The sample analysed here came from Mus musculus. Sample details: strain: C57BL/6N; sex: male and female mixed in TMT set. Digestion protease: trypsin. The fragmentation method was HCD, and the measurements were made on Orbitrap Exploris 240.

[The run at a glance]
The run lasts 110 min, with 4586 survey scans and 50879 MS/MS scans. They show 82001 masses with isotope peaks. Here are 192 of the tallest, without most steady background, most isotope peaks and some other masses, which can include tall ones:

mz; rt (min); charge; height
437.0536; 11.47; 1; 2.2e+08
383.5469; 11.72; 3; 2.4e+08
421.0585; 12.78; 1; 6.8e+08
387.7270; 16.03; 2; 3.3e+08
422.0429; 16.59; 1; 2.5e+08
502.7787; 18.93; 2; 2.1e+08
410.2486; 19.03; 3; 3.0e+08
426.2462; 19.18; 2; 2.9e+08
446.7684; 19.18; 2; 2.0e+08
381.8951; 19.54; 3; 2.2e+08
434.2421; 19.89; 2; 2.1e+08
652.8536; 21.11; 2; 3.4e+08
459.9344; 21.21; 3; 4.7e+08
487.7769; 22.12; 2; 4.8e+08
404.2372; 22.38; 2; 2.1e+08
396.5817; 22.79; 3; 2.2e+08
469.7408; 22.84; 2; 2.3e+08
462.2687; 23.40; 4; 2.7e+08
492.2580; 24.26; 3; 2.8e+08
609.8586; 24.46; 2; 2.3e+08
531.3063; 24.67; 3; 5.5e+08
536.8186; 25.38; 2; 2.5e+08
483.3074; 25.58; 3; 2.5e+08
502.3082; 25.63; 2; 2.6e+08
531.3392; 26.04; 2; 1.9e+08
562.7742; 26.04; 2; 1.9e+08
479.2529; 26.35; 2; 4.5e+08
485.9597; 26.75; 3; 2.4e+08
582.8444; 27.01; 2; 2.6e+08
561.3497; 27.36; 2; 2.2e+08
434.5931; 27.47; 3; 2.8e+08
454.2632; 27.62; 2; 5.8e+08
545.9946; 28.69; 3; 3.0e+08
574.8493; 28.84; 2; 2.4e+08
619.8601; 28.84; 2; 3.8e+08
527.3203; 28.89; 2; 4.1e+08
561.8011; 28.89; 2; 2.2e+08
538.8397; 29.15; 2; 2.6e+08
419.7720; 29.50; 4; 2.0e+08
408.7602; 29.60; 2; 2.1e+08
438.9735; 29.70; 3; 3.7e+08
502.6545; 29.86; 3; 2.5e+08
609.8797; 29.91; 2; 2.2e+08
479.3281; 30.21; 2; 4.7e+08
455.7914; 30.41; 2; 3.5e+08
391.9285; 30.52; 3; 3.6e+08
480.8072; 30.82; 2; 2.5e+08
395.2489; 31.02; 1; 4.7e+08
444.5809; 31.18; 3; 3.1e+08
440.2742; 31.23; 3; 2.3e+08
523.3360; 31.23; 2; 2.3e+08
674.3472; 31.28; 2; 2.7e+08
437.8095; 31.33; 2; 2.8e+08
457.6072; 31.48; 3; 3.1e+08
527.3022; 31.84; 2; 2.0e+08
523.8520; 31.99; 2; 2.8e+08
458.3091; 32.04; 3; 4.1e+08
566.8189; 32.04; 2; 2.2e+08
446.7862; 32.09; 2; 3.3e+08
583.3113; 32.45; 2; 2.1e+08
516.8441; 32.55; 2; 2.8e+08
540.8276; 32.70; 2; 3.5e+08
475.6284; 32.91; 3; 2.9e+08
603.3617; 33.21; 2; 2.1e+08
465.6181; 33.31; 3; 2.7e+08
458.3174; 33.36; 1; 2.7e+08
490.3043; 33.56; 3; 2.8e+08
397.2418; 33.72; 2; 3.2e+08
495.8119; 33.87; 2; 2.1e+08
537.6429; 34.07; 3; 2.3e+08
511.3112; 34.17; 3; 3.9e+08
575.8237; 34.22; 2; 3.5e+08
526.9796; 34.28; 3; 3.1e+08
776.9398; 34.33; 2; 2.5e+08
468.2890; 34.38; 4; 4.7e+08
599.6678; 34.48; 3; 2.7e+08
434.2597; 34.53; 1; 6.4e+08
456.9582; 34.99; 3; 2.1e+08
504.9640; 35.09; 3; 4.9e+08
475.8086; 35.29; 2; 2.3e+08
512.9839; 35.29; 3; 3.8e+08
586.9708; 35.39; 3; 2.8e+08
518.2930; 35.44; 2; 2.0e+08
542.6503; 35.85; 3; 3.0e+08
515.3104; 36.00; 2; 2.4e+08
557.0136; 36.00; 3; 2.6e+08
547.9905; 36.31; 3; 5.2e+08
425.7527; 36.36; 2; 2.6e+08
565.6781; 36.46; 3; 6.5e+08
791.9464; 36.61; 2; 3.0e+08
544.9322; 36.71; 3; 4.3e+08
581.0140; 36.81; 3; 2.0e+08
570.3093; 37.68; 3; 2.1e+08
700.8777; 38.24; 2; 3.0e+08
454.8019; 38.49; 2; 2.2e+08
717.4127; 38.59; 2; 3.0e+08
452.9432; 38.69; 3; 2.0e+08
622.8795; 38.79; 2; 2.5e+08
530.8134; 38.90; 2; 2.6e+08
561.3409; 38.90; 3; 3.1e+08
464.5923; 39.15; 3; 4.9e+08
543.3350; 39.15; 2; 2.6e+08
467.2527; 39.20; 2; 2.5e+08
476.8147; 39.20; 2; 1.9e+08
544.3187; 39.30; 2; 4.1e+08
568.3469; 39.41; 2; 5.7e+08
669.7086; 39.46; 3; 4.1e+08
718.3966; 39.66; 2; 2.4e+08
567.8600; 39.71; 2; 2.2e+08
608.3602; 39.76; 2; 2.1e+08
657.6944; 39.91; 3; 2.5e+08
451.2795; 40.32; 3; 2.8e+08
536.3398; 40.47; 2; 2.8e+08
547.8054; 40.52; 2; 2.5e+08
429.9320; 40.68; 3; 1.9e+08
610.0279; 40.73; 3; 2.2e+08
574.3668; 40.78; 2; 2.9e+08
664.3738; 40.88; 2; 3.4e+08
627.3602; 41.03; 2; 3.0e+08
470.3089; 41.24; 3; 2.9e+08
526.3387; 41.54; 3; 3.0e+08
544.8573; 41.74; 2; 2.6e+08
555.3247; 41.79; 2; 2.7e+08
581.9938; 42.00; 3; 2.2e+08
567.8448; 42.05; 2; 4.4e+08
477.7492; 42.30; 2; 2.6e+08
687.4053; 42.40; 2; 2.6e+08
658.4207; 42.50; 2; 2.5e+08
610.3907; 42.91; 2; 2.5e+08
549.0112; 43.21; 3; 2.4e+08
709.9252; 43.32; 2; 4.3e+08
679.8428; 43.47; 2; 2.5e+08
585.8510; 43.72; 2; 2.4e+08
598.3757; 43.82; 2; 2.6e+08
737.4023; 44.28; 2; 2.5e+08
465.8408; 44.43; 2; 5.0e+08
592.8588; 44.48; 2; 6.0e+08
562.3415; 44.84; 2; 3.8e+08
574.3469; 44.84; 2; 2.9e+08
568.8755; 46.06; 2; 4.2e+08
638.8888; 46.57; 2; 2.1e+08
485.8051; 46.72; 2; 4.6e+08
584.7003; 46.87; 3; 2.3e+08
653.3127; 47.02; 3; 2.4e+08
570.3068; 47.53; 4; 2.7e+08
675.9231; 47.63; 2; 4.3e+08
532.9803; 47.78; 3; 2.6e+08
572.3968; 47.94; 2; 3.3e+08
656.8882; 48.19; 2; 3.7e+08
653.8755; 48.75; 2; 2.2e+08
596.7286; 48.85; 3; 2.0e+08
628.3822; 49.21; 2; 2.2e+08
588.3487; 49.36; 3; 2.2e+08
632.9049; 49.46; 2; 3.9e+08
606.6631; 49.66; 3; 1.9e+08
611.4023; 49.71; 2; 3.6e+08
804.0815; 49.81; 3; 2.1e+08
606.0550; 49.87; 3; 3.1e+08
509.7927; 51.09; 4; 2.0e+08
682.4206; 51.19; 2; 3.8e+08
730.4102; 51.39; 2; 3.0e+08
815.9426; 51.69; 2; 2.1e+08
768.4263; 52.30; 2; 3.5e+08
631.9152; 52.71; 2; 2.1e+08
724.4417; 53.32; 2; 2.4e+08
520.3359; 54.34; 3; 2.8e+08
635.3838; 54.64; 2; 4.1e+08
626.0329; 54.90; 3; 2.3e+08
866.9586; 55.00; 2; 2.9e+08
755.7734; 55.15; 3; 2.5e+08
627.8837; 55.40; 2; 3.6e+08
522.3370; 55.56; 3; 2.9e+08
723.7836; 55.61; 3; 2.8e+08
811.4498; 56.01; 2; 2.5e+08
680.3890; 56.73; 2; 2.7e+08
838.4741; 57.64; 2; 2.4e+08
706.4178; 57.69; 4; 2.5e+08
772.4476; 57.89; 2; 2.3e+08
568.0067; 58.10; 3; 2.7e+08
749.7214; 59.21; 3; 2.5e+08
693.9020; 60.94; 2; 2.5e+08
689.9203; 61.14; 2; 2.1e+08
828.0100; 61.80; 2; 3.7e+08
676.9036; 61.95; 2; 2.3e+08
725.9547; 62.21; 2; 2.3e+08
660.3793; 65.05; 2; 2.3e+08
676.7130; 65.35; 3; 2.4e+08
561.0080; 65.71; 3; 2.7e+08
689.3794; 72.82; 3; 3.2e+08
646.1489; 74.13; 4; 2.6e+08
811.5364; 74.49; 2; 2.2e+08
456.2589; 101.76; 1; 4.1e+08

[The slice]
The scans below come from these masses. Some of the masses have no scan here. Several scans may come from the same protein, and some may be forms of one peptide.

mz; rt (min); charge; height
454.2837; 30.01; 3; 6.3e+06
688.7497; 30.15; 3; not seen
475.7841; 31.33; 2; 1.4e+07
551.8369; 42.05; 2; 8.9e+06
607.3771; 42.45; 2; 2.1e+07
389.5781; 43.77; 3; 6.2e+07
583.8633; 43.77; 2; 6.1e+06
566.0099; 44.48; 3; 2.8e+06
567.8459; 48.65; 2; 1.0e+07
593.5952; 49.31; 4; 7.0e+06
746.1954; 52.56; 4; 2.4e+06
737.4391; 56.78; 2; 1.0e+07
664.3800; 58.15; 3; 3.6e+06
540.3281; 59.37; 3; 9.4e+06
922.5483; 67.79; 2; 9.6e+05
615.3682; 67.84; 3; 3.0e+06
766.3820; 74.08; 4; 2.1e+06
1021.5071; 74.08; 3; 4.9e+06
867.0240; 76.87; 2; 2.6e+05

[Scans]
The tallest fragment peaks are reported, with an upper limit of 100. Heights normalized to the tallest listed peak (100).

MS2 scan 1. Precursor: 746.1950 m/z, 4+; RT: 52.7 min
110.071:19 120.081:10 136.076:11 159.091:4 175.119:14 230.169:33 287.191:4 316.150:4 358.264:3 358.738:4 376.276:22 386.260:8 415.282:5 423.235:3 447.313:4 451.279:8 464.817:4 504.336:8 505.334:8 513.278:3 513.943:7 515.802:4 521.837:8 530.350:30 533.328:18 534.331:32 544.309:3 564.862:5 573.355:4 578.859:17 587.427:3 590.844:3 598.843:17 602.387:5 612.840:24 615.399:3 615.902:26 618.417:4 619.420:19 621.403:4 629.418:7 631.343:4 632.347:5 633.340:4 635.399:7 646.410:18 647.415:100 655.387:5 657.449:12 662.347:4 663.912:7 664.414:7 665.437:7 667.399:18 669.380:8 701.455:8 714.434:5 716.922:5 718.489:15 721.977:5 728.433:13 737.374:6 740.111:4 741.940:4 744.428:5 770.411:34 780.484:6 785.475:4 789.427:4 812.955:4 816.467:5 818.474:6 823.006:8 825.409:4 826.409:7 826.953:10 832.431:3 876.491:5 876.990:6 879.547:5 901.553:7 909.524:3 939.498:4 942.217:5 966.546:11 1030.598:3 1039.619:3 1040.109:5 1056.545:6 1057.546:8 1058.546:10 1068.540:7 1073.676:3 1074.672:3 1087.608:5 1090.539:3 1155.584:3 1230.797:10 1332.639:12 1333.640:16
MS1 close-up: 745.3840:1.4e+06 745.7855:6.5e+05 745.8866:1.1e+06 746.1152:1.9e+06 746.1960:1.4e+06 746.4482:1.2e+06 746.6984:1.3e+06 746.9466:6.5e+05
Interpreted peaks:
376.276 → y1
530.350 → y3
629.418 → y4
1230.797 → y7
615.902 → y7^2
665.437 → y8^2
721.977 → y9^2
823.006 → y11^2
879.547 → y12^2
587.427 → b1
901.553 → b4
451.279 → b4^2
1030.598 → b5
515.802 → b5^2
1087.608 → b6
544.309 → b6^2
612.840 → b7^2
669.380 → b8^2
770.411 → b10^2
513.943 → b10^3
826.953 → b11^2
876.491 → b12^2
358.264 → y1-H2O
741.940 → prec-NH3^4
316.150 → internal-LSD
602.387 → internal-PFK(tmt)
701.455 → internal-VPFK(tmt)
110.071 → imm H
120.081 → imm F
230.169 → tag ion
876.990 → b12^2 M+1
Suggested sequence: (tmt)-K(tmt)AQDEGHLSDIVPFK(tmt)VPGK(tmt)
Probability: 0.99
Protein: Trifunctional enzyme subunit beta, mitochondrial (Hadhb, Q99JY0)

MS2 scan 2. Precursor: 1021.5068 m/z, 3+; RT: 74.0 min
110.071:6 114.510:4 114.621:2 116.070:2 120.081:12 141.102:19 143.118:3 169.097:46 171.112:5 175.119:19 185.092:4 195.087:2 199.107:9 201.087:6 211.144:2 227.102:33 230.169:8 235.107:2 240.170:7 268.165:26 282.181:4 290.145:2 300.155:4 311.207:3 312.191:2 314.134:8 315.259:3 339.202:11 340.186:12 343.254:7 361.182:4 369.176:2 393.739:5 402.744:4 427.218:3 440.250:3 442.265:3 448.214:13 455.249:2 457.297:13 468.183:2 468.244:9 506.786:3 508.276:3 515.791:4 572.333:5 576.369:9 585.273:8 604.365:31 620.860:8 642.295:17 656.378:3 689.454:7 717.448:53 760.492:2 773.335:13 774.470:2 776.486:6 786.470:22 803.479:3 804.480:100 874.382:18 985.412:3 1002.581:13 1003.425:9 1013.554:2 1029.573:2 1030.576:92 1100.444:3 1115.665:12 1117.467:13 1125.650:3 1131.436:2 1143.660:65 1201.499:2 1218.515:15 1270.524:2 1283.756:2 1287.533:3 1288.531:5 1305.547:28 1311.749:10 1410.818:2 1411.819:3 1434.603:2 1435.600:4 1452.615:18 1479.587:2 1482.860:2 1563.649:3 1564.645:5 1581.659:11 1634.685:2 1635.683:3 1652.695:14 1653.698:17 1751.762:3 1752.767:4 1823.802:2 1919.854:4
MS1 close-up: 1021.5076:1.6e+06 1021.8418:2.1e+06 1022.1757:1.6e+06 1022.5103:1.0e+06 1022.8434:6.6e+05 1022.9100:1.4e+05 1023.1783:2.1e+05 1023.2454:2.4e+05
Interpreted peaks:
175.119 → y1
290.145 → y2
361.182 → y3
448.214 → y4
585.273 → y5
642.295 → y6
773.335 → y7
874.382 → y8
1003.425 → y9
1117.467 → y10
1218.515 → y11
1305.547 → y12
1452.615 → y13
1581.659 → y14
1652.695 → y15
1751.762 → y16
1919.854 → y18
343.254 → b1
457.297 → b2
604.365 → b3
717.448 → b4
804.480 → b5
1030.576 → b7
1143.660 → b8
1311.749 → b10
1410.818 → b11
985.412 → y9-H2O
1100.444 → y10-NH3
1201.499 → y11-NH3
1287.533 → y12-H2O
1288.531 → y12-NH3
1434.603 → y13-H2O
1435.600 → y13-NH3
1563.649 → y14-H2O
1634.685 → y15-H2O
786.470 → b5-H2O
1013.554 → b7-NH3
1125.650 → b8-H2O
315.259 → a1
576.369 → a3
689.454 → a4
776.486 → a5
1002.581 → a7
1115.665 → a8
1283.756 → a10
141.102 → internal-PA-CO
143.118 → internal-AV-CO
169.097 → internal-PA
171.112 → internal-AV
185.092 → internal-SP
195.087 → internal-GH
199.107 → internal-PE-CO
201.087 → internal-AE
211.144 → internal-LP
227.102 → internal-PE
235.107 → internal-FS
268.165 → internal-PAV
282.181 → internal-LPA
300.155 → internal-VAE
314.134 → internal-SPE
339.202 → internal-PAVA
340.186 → internal-PEL
427.218 → internal-LSPE
468.244 → internal-PAVAE
508.276 → internal-PELPA
110.071 → imm H
120.081 → imm F
230.169 → tag ion
1411.819 → b11 M+1
1564.645 → y14-H2O M+1
1635.683 → y15-H2O M+1
1653.698 → y15 M+1
1752.767 → y16 M+1
Suggested sequence: (tmt)-LNFLSPELPAVAEFSTNETMGHSADR
Probability: 0.99
Protein: Trifunctional enzyme subunit beta, mitochondrial (Hadhb, Q99JY0)

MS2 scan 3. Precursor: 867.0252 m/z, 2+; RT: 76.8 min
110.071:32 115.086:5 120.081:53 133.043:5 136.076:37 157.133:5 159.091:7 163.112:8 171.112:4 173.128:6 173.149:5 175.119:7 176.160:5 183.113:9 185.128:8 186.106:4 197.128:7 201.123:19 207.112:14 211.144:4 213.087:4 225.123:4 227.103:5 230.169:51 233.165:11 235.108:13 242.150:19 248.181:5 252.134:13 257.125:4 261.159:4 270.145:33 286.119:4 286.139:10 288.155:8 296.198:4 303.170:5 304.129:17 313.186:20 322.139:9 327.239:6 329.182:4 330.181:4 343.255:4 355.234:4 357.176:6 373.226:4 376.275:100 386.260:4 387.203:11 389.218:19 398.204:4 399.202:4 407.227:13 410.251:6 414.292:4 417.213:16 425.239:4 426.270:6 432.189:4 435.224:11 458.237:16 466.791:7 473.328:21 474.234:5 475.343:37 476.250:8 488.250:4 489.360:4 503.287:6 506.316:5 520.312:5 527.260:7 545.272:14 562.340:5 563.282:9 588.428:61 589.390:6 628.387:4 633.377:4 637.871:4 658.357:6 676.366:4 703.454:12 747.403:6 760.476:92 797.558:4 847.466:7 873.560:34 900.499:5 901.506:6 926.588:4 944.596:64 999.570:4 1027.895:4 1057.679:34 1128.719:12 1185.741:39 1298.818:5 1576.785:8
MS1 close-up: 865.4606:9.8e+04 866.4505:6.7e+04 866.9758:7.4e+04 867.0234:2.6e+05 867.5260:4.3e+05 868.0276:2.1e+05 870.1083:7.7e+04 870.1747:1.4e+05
Interpreted peaks:
376.275 → y1
475.343 → y2
588.428 → y3
703.454 → y4
760.476 → y5
873.560 → y6
944.596 → y7
1057.679 → y8
1128.719 → y9
1185.741 → y10
1298.818 → y11
201.123 → b2
288.155 → b3
435.224 → b4
676.366 → b7
926.588 → y7-H2O
183.113 → b2-H2O
270.145 → b3-H2O
417.213 → b4-H2O
658.357 → b7-H2O
173.128 → a2
407.227 → a4
157.133 → internal-AI-CO
171.112 → internal-IG
185.128 → internal-AI
207.112 → internal-SF-CO
233.165 → internal-FI-CO
235.108 → internal-SF
242.150 → internal-IGA
261.159 → internal-FI
286.139 → internal-IGD
304.129 → internal-SSF-H2O
313.186 → internal-GAIA
322.139 → internal-SSF
355.234 → internal-IGAI
357.176 → internal-AIGD
389.218 → internal-FIGA
120.081 → imm F
230.169 → tag ion
Suggested sequence: LSSFIGAIAIGDLVK(tmt)
Probability: 0.99
Protein: T-complex protein 1 subunit beta (Cct2, P80314)

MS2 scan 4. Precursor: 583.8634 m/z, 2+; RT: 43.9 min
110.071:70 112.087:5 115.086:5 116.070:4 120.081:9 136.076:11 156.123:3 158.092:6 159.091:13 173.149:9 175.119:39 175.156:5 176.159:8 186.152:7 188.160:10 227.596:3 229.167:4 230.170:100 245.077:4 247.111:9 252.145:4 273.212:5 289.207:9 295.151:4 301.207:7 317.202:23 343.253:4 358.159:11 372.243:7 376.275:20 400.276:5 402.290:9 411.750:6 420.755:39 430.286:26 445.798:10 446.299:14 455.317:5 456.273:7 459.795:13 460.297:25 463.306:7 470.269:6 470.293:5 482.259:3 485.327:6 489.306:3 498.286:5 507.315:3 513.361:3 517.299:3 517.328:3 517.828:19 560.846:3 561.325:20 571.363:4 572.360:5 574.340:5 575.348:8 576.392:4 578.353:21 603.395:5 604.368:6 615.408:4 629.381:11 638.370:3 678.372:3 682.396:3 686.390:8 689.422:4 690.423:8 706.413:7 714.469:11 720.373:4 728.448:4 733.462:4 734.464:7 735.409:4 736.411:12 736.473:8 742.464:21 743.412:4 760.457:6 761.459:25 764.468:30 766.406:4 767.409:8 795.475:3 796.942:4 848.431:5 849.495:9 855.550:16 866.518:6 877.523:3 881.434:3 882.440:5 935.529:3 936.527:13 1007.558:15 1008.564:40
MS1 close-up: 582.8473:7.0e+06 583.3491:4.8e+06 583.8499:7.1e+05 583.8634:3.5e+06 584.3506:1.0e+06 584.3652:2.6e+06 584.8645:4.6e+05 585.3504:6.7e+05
Interpreted peaks:
175.119 → y1
682.396 → y6
795.475 → y7
866.518 → y8
301.207 → b1
372.243 → b2
485.327 → b3
572.360 → b4
629.381 → b5
742.464 → b6
855.550 → b7
158.092 → y1-NH3
295.151 → y2-NH3
849.495 → y8-NH3
273.212 → a1
714.469 → a6
575.348 → prec-NH3^2
110.071 → imm H
112.087 → imm R-NH3
230.170 → tag ion
Suggested sequence: (tmt)-AALSGLLHR
Probability: 0.99
Protein: Trifunctional enzyme subunit beta, mitochondrial (Hadhb, Q99JY0)

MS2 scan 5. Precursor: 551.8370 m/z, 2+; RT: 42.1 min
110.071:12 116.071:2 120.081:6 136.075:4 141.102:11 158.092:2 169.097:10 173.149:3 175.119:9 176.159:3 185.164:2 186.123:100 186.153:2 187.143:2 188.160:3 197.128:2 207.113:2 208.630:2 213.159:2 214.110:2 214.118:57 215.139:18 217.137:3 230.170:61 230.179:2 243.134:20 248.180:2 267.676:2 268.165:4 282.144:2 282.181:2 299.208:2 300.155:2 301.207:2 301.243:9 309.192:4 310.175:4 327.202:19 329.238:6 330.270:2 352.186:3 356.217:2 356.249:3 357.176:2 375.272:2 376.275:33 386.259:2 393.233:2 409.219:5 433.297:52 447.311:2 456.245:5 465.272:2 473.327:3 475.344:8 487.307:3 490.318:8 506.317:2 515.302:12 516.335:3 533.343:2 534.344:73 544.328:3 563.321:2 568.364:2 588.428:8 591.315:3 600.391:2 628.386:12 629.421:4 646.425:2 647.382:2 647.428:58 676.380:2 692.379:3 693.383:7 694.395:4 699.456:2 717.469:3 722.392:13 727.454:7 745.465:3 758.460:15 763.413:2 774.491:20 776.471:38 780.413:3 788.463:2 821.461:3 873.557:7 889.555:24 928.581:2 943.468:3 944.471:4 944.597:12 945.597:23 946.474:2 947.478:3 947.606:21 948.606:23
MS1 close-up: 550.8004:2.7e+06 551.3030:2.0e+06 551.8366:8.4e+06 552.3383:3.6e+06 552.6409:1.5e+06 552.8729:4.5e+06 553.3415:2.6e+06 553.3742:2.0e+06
Interpreted peaks:
376.275 → y1
433.297 → y2
534.344 → y3
647.428 → y4
776.471 → y5
889.555 → y6
214.118 → b2
327.202 → b3
456.245 → b4
516.335 → y3-H2O
629.421 → y4-H2O
758.460 → y5-H2O
309.192 → b3-H2O
310.175 → b3-NH3
186.123 → a2
299.208 → a3
185.164 → internal-VL-CO
187.143 → internal-LT-CO
197.128 → internal-LT-H2O
213.159 → internal-VL
215.139 → internal-LT
243.134 → internal-LE
356.217 → internal-LEL
230.170 → tag ion
Suggested sequence: NVLELTGK(tmt)
Probability: 0.99
Protein: Glutamine amidotransferase-like class 1 domain-containing protein 3, mitochondrial (Gatd3, Q9D172)

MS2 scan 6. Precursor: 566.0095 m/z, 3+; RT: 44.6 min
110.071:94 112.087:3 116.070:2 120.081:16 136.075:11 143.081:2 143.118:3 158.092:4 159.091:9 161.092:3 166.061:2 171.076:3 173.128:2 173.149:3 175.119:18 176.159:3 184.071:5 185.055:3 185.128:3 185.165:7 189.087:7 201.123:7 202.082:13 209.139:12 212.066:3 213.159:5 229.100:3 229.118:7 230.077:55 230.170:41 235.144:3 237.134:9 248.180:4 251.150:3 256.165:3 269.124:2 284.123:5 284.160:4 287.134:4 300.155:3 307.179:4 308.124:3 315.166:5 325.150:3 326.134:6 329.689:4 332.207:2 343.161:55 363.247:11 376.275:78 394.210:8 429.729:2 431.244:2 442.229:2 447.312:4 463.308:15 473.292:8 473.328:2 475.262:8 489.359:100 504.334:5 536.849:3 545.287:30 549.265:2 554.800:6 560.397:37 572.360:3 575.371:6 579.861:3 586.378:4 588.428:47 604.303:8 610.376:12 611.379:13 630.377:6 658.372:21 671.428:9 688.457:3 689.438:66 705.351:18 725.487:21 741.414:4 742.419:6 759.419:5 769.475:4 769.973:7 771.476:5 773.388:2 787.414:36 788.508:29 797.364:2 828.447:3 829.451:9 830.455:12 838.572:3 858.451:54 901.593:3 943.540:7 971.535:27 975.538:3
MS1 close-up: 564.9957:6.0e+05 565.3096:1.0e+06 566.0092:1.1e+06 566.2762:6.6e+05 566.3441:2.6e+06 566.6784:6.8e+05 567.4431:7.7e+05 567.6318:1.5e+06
Interpreted peaks:
376.275 → y1
489.359 → y2
588.428 → y3
725.487 → y4
363.247 → y4^2
838.572 → y5
431.244 → b3
545.287 → b4
658.372 → b5
787.414 → b6
858.451 → b7
971.535 → b8
554.800 → b9^2
630.377 → a5
759.419 → a6
830.455 → a7
943.540 → a8
185.128 → internal-AI
185.165 → internal-VI-CO
209.139 → internal-HV-CO
213.159 → internal-VI
237.134 → internal-HV
251.150 → internal-IH
110.071 → imm H
230.170 → tag ion
Suggested sequence: (tmt)-GSGNLEAIHVIK(tmt)
Probability: 0.99
Protein: T-complex protein 1 subunit beta (Cct2, P80314)

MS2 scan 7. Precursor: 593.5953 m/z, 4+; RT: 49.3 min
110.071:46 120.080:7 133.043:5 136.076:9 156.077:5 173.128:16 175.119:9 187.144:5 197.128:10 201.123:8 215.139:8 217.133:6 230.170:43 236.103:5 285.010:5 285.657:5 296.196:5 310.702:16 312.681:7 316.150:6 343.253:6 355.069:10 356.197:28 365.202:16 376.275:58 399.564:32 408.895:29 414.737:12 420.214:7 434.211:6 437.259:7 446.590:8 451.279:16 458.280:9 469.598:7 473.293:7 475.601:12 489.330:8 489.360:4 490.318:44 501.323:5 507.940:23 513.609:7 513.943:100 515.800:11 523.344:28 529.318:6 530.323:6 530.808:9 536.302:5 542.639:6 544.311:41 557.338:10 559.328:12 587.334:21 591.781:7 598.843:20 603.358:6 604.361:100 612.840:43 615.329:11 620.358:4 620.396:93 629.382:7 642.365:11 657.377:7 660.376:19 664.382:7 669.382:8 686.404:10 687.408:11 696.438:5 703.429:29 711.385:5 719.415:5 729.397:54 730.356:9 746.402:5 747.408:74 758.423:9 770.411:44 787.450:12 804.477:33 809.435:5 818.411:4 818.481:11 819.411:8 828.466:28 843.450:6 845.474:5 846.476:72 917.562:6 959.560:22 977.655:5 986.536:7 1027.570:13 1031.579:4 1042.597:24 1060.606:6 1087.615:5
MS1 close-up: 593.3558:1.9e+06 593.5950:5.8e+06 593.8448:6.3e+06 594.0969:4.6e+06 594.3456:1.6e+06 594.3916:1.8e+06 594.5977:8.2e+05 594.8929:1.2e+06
Compared with scan 1, the neutral mass is about 610.40 Da lighter. Recurring here: that scan's b5^2, b6, b6^2, b7^2, b8^2, b10^2, b10^3 and y1. Moved by the same mass, divided by the ion's charge: scan 1's y7 to 620.396 (y3 here), y7^2 to 310.702 (y3^2 here).
Interpreted peaks:
376.275 → y1
523.344 → y2
620.396 → y3
310.702 → y3^2
451.279 → b4^2
515.800 → b5^2
1087.615 → b6
544.311 → b6^2
612.840 → b7^2
408.895 → b7^3
669.382 → b8^2
446.590 → b8^3
475.601 → b9^3
770.411 → b10^2
513.943 → b10^3
660.376 → b8-H2O^2
316.150 → internal-LSD
110.071 → imm H
120.080 → imm F
230.170 → tag ion
Suggested sequence: (tmt)-K(tmt)AQDEGHLSDIVPFK(tmt)
Probability: 0.99
Protein: Trifunctional enzyme subunit beta, mitochondrial (Hadhb, Q99JY0)

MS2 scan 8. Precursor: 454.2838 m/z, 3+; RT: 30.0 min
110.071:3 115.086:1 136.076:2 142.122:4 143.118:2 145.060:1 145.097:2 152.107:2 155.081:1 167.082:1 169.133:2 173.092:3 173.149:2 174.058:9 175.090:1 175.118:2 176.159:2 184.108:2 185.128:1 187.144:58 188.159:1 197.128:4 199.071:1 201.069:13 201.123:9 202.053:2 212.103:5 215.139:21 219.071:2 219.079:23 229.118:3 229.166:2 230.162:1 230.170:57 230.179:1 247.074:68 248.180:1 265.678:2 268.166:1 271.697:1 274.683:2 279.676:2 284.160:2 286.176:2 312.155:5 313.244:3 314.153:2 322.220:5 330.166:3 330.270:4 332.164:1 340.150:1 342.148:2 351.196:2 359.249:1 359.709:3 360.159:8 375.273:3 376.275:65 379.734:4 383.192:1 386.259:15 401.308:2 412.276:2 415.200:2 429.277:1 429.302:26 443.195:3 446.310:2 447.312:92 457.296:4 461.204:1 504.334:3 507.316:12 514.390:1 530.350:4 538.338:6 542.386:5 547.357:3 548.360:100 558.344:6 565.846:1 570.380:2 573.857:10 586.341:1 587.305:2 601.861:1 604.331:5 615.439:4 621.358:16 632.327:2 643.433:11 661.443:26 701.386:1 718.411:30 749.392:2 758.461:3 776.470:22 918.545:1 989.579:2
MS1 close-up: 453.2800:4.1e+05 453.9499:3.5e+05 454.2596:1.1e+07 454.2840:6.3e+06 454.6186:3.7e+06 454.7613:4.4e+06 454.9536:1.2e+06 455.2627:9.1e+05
Interpreted peaks:
376.275 → y1
507.316 → y2
621.358 → y3
718.411 → y4
359.709 → y4^2
538.338 → y5^2
573.857 → y6^2
215.139 → b2
286.176 → b3
643.433 → b4
322.220 → b4^2
359.249 → y1-NH3
604.331 → y3-NH3
701.386 → y4-NH3
351.196 → y4-NH3^2
197.128 → b2-H2O
268.166 → b3-H2O
187.144 → a2
615.439 → a4
542.386 → internal-LAK(tmt)
230.170 → tag ion
Suggested sequence: TLAK(tmt)PNMK(tmt)
Probability: 0.99
Protein: Trifunctional enzyme subunit beta, mitochondrial (Hadhb, Q99JY0)

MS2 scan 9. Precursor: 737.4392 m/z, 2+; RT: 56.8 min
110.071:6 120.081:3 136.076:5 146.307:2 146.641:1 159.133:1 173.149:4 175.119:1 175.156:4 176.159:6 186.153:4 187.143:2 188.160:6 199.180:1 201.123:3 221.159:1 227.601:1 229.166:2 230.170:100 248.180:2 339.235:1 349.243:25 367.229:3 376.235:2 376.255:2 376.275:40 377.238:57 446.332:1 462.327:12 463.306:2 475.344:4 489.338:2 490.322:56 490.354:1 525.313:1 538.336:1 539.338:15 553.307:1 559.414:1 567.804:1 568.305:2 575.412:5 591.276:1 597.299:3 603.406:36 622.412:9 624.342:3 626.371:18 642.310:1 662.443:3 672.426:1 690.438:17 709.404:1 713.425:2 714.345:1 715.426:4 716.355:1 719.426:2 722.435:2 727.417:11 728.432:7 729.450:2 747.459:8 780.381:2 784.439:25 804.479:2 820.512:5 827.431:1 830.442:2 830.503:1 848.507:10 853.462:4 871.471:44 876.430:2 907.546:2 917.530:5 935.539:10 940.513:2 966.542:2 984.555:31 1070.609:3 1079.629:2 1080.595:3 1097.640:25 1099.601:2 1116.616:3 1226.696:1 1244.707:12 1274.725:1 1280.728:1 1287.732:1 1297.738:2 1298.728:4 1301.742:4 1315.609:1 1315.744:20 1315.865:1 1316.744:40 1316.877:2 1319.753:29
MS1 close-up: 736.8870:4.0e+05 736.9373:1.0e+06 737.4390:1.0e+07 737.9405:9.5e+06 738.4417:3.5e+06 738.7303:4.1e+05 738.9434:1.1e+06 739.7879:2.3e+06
Interpreted peaks:
376.275 → y1
539.338 → y2
626.371 → y3
727.417 → y4
784.439 → y5
871.471 → y6
984.555 → y7
1097.640 → y8
377.238 → b1
490.322 → b2
603.406 → b3
690.438 → b4
747.459 → b5
848.507 → b6
935.539 → b7
709.404 → y4-H2O
853.462 → y6-H2O
966.542 → y7-H2O
1079.629 → y8-H2O
672.426 → b4-H2O
729.450 → b5-H2O
830.503 → b6-H2O
917.530 → b7-H2O
1080.595 → b8-H2O
349.243 → a1
462.327 → a2
575.412 → a3
662.443 → a4
820.512 → a6
907.546 → a7
728.432 → prec-H2O^2
201.123 → internal-LS
120.081 → imm F
136.076 → imm Y
230.170 → tag ion
Suggested sequence: (tmt)-FLLSGTSYK(tmt)
Probability: 0.99
Protein: Trifunctional enzyme subunit beta, mitochondrial (Hadhb, Q99JY0)

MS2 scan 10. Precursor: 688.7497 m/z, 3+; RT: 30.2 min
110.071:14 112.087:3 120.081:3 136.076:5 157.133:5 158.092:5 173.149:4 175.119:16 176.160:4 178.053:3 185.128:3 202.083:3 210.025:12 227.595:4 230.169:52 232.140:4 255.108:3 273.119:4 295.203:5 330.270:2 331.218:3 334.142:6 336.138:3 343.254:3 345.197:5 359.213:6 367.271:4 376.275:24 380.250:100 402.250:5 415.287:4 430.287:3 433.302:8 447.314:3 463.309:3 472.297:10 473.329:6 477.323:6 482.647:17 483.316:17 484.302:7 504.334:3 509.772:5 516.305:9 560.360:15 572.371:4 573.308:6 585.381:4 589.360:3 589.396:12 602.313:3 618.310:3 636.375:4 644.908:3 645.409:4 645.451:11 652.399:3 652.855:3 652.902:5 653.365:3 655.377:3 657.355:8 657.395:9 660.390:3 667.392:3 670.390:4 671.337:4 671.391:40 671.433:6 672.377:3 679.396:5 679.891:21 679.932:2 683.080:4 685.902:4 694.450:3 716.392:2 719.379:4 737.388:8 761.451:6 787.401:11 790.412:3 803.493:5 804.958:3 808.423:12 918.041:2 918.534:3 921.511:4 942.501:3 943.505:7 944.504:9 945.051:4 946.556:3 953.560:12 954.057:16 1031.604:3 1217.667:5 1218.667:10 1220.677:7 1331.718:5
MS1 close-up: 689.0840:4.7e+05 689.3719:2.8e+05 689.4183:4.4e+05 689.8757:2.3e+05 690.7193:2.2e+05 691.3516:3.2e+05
Interpreted peaks:
376.275 → y1
477.323 → y2
761.451 → y4
685.902 → y7^2
804.958 → y9^2
343.254 → b1
694.450 → b4
652.399 → b7^2
683.080 → prec-NH3^3
110.071 → imm H
120.081 → imm F
230.169 → tag ion
Suggested sequence: (tmt)-LLTHHK(tmt)DHFTK(tmt)
Probability: 0.90
Protein: T-complex protein 1 subunit beta (Cct2, P80314)

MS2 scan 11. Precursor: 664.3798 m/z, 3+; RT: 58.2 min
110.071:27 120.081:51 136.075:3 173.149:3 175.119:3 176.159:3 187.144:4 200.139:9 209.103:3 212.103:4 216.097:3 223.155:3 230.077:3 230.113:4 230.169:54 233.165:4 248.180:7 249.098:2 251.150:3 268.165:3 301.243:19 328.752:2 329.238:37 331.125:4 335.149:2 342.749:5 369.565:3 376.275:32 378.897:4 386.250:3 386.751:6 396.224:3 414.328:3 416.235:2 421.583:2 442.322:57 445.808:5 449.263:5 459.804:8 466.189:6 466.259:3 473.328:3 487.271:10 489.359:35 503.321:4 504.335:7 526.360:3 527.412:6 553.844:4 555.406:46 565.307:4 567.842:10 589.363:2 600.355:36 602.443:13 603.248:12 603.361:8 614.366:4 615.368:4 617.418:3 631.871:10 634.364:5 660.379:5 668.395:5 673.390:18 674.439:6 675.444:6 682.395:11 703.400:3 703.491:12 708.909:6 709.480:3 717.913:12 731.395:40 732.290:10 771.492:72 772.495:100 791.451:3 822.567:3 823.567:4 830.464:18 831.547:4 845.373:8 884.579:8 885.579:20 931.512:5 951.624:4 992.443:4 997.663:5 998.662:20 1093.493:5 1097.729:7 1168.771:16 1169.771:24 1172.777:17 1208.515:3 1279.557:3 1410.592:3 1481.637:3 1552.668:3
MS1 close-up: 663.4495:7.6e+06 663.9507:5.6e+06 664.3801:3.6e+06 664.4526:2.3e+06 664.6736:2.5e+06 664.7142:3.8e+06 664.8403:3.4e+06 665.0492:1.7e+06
Interpreted peaks:
376.275 → y1
489.359 → y2
602.443 → y3
703.491 → y4
831.547 → y6
416.235 → b2
487.271 → b3
600.355 → b4
731.395 → b5
830.464 → b6
931.512 → b7
703.400 → a5
230.169 → tag ion
Suggested sequence: (tmt)-DAALMVTNDGATILK(tmt)
Probability: 0.99
Protein: T-complex protein 1 subunit beta (Cct2, P80314)
Another precursor seems to contribute: (tmt)-VLLPGLQK(tmt), charge 2, m/z 663.45; its peaks: b2 442.322, y2 504.335, b3 555.406, y3 617.418, y4 674.439, b5 709.480, y5 771.492, b6 822.567, y6 884.579, y7 997.663

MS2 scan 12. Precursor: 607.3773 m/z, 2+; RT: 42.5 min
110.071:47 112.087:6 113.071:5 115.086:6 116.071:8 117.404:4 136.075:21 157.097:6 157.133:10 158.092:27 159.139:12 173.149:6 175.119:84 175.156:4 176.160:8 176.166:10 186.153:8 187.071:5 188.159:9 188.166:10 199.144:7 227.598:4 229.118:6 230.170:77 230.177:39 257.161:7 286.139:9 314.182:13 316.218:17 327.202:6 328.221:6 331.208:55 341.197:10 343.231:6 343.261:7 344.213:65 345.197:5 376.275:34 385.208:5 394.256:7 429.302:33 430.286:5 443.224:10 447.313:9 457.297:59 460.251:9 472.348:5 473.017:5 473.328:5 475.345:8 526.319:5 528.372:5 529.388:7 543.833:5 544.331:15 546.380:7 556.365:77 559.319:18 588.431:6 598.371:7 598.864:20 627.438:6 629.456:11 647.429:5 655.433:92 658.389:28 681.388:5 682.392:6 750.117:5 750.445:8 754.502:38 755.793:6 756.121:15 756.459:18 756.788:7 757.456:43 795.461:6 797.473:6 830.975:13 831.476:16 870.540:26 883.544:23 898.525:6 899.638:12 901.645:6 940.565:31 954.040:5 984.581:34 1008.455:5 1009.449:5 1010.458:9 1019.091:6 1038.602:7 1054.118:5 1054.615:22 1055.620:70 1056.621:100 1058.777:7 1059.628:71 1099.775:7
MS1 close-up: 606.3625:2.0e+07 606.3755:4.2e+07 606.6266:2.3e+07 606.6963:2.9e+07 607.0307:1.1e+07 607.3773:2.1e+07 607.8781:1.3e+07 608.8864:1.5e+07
Interpreted peaks:
175.119 → y1
331.208 → y3
460.251 → y4
559.319 → y5
658.389 → y6
757.456 → y7
870.540 → y8
344.213 → b1
457.297 → b2
556.365 → b3
655.433 → b4
754.502 → b5
883.544 → b6
940.565 → b7
158.092 → y1-NH3
257.161 → y2-NH3
314.182 → y3-NH3
443.224 → y4-NH3
316.218 → a1
429.302 → a2
528.372 → a3
627.438 → a4
598.371 → prec-H2O^2
598.864 → prec-NH3^2
157.097 → internal-GV
187.071 → internal-EG
199.144 → internal-VV
229.118 → internal-VE
286.139 → internal-VEG
385.208 → internal-VVEG
112.087 → imm R-NH3
230.170 → tag ion
Suggested sequence: (tmt)-NIVVVEGVR
Probability: 0.99
Protein: Trifunctional enzyme subunit beta, mitochondrial (Hadhb, Q99JY0)

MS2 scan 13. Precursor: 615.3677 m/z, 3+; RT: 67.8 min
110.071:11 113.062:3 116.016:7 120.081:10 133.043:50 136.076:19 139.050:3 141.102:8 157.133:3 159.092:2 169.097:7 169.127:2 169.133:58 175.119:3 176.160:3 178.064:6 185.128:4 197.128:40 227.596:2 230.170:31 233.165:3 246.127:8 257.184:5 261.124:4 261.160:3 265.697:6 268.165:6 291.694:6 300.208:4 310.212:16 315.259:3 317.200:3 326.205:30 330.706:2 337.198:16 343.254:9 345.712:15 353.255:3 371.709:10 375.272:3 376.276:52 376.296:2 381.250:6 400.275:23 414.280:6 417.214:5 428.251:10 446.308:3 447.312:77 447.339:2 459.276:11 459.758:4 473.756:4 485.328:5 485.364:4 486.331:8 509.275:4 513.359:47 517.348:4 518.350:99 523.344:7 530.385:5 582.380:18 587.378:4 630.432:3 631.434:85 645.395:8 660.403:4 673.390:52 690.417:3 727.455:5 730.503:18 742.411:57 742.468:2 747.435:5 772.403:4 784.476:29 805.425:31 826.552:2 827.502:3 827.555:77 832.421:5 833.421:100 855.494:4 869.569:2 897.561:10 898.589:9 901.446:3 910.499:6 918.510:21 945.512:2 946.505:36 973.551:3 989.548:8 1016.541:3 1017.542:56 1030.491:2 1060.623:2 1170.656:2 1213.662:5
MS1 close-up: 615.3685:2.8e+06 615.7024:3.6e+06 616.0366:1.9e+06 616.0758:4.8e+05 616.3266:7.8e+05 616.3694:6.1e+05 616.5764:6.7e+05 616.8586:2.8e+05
Interpreted peaks:
376.276 → y1
447.312 → y2
518.350 → y3
631.434 → y4
730.503 → y5
827.555 → y6
414.280 → y6^2
898.589 → y7
343.254 → b1
400.275 → b2
513.359 → b3
673.390 → b4
833.421 → b5
946.505 → b6
1017.542 → b7
1213.662 → b9
315.259 → a1
485.364 → a3
645.395 → a4
805.425 → a5
918.510 → a6
989.548 → a7
141.102 → internal-AP-CO
157.133 → internal-IA-CO
169.097 → internal-AP
169.133 → internal-PV-CO
185.128 → internal-IA
197.128 → internal-PV
268.165 → internal-APV
310.212 → internal-PVL
381.250 → internal-IAPV
133.043 → imm C(cam)
230.170 → tag ion
Suggested sequence: (tmt)-IGLC(cam)C(cam)IAPVLAAK(tmt)
Probability: 0.99
Protein: Glutamine amidotransferase-like class 1 domain-containing protein 3, mitochondrial (Gatd3, Q9D172)

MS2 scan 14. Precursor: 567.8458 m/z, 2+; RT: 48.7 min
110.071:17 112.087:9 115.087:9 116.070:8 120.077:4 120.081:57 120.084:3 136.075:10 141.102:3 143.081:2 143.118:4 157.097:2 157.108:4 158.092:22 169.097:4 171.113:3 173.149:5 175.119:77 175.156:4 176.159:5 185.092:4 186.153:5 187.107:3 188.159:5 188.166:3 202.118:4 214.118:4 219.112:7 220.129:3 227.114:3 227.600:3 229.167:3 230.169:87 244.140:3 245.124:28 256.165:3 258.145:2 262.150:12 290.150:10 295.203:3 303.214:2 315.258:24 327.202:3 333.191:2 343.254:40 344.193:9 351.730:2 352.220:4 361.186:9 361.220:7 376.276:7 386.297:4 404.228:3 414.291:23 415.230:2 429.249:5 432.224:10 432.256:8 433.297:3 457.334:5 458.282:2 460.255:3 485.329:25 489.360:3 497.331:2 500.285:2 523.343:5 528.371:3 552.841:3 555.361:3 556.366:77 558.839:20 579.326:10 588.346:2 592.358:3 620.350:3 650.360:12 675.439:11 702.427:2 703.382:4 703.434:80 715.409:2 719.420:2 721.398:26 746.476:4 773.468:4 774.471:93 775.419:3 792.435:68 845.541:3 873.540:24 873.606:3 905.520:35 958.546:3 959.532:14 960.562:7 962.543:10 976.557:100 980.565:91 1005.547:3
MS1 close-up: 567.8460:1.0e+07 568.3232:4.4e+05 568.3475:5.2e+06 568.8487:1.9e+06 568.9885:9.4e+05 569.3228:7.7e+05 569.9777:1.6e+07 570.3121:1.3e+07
Interpreted peaks:
175.119 → y1
262.150 → y2
361.220 → y3
432.256 → y4
579.326 → y5
650.360 → y6
721.398 → y7
792.435 → y8
343.254 → b1
414.291 → b2
485.329 → b3
556.366 → b4
703.434 → b5
774.471 → b6
873.540 → b7
960.562 → b8
157.108 → y1-H2O
158.092 → y1-NH3
244.140 → y2-H2O
245.124 → y2-NH3
344.193 → y3-NH3
415.230 → y4-NH3
703.382 → y7-H2O
315.258 → a1
386.297 → a2
457.334 → a3
528.371 → a4
675.439 → a5
746.476 → a6
845.541 → a7
558.839 → prec-H2O^2
115.087 → internal-AA-CO
143.081 → internal-AA
143.118 → internal-AV-CO
169.097 → internal-VS-H2O
171.113 → internal-AV
187.107 → internal-VS
214.118 → internal-AAA
219.112 → internal-AF
258.145 → internal-AVS
290.150 → internal-AAF
361.186 → internal-AAAF
112.087 → imm R-NH3
120.081 → imm F
230.169 → tag ion
Suggested sequence: (tmt)-LAAAFAVSR
Probability: 0.99
Protein: Trifunctional enzyme subunit beta, mitochondrial (Hadhb, Q99JY0)

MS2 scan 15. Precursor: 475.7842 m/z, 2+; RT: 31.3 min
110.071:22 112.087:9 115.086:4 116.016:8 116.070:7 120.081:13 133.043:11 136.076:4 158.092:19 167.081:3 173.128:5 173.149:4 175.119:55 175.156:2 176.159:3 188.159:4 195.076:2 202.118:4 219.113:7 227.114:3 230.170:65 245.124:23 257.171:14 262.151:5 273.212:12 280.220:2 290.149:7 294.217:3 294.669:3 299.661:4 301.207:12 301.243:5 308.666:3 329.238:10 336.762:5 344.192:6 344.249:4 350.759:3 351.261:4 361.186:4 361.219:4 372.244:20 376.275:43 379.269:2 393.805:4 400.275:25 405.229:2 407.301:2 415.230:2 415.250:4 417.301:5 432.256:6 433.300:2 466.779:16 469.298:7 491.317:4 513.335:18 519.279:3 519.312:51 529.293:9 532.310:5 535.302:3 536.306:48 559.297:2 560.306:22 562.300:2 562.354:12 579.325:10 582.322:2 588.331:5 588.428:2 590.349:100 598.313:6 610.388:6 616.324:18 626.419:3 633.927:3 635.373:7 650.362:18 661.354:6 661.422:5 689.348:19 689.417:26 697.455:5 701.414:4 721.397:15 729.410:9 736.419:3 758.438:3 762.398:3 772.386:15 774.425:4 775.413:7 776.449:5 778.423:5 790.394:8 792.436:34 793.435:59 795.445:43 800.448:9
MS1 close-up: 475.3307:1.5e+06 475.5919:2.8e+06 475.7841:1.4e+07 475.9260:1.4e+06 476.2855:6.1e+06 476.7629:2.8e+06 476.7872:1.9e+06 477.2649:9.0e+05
Against scan 14, the neutral mass is about 184.12 Da lighter. The peaks in common include scan 14's y1, y2, y3, y4, y5 and y6. Moved by the same mass: scan 14's b3 to 301.207 (b1 here), b4 to 372.244 (b2 here), b5 to 519.312 (b3 here), b6 to 590.349 (b4 here), b7 to 689.417 (b5 here).
Interpreted peaks:
175.119 → y1
262.151 → y2
361.219 → y3
432.256 → y4
579.325 → y5
650.362 → y6
301.207 → b1
372.244 → b2
519.312 → b3
590.349 → b4
689.417 → b5
776.449 → b6
158.092 → y1-NH3
245.124 → y2-NH3
344.192 → y3-NH3
415.230 → y4-NH3
562.300 → y5-NH3
758.438 → b6-H2O
273.212 → a1
344.249 → a2
491.317 → a3
562.354 → a4
661.422 → a5
466.779 → prec-H2O^2
290.149 → internal-AFA
112.087 → imm R-NH3
120.081 → imm F
230.170 → tag ion
Suggested sequence: (tmt)-AAFAVSR
Probability: 0.99
Protein: Trifunctional enzyme subunit beta, mitochondrial (Hadhb, Q99JY0)

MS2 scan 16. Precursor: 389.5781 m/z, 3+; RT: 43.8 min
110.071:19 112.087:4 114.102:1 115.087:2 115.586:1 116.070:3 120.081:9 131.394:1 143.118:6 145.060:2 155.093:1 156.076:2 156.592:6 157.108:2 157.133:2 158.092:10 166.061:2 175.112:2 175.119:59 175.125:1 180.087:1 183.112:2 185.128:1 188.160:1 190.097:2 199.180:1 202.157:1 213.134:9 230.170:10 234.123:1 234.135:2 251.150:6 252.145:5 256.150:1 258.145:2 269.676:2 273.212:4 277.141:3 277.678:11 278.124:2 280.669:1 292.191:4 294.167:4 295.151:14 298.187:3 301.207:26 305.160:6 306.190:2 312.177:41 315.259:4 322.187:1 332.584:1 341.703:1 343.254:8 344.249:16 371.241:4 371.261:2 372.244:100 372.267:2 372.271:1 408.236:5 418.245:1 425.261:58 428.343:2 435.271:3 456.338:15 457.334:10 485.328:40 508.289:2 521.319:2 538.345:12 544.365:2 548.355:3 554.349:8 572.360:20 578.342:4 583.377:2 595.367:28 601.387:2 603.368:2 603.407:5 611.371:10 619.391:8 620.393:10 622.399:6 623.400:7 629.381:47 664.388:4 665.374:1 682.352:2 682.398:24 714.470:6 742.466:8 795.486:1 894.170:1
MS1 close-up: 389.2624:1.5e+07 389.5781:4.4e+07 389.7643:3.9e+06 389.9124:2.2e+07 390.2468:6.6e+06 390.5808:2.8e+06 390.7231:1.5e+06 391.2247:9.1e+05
Same neutral mass as scan 4, at another charge and at about the same time. The peaks in common include scan 4's b2, b3, b4, b5, b6, y1, y6 and y7.
Interpreted peaks:
175.119 → y1
312.177 → y2
156.592 → y2^2
425.261 → y3
213.134 → y3^2
538.345 → y4
269.676 → y4^2
595.367 → y5
298.187 → y5^2
682.398 → y6
341.703 → y6^2
795.486 → y7
301.207 → b1
372.244 → b2
485.328 → b3
572.360 → b4
629.381 → b5
742.466 → b6
157.108 → y1-H2O
158.092 → y1-NH3
294.167 → y2-H2O
295.151 → y2-NH3
408.236 → y3-NH3
521.319 → y4-NH3
578.342 → y5-NH3
664.388 → y6-H2O
665.374 → y6-NH3
554.349 → b4-H2O
611.371 → b5-H2O
273.212 → a1
344.249 → a2
457.334 → a3
544.365 → a4
601.387 → a5
714.470 → a6
145.060 → internal-SG
157.133 → internal-AL-CO
185.128 → internal-AL
251.150 → internal-LH
258.145 → internal-LSG
110.071 → imm H
112.087 → imm R-NH3
230.170 → tag ion
Suggested sequence: (tmt)-AALSGLLHR
Probability: 0.99
Protein: Trifunctional enzyme subunit beta, mitochondrial (Hadhb, Q99JY0)

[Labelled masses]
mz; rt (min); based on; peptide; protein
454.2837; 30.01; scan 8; TLAK(tmt)PNMK(tmt); Hadhb
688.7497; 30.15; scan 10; (tmt)-LLTHHK(tmt)DHFTK(tmt); Cct2
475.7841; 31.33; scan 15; (tmt)-AAFAVSR; Hadhb
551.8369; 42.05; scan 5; NVLELTGK(tmt); Gatd3
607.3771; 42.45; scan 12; (tmt)-NIVVVEGVR; Hadhb
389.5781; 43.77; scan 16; (tmt)-AALSGLLHR; Hadhb
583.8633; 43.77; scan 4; (tmt)-AALSGLLHR; Hadhb
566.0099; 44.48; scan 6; (tmt)-GSGNLEAIHVIK(tmt); Cct2
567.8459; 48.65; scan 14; (tmt)-LAAAFAVSR; Hadhb
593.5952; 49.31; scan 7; (tmt)-K(tmt)AQDEGHLSDIVPFK(tmt); Hadhb
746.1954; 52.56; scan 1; (tmt)-K(tmt)AQDEGHLSDIVPFK(tmt)VPGK(tmt); Hadhb
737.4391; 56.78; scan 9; (tmt)-FLLSGTSYK(tmt); Hadhb
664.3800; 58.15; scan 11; (tmt)-DAALMVTNDGATILK(tmt); Cct2
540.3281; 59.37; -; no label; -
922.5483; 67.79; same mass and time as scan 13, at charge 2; (tmt)-IGLC(cam)C(cam)IAPVLAAK(tmt); Gatd3
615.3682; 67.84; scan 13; (tmt)-IGLC(cam)C(cam)IAPVLAAK(tmt); Gatd3
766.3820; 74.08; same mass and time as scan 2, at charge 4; (tmt)-LNFLSPELPAVAEFSTNETMGHSADR; Hadhb
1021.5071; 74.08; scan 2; (tmt)-LNFLSPELPAVAEFSTNETMGHSADR; Hadhb
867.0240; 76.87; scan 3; LSSFIGAIAIGDLVK(tmt); Cct2

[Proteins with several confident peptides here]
- Scans 1, 2, 4, 7, 8, 9, 12, 14, 15 and 16: 9 peptides of Trifunctional enzyme subunit beta, mitochondrial (Hadhb, Q99JY0). These scans cover residues 46-62, 65-73, 83-91, 205-239 and 255-273 of its 475 residues.
- Scans 3, 6, 10 and 11: 4 peptides of T-complex protein 1 subunit beta (Cct2, P80314). These scans cover residues 26-40, 58-72, 171-181 and 192-203 of its 535 residues.
- Scans 5 and 13: 2 peptides of Glutamine amidotransferase-like class 1 domain-containing protein 3, mitochondrial (Gatd3, Q9D172). These scans cover residues 171-183 and 259-266 of its 266 residues.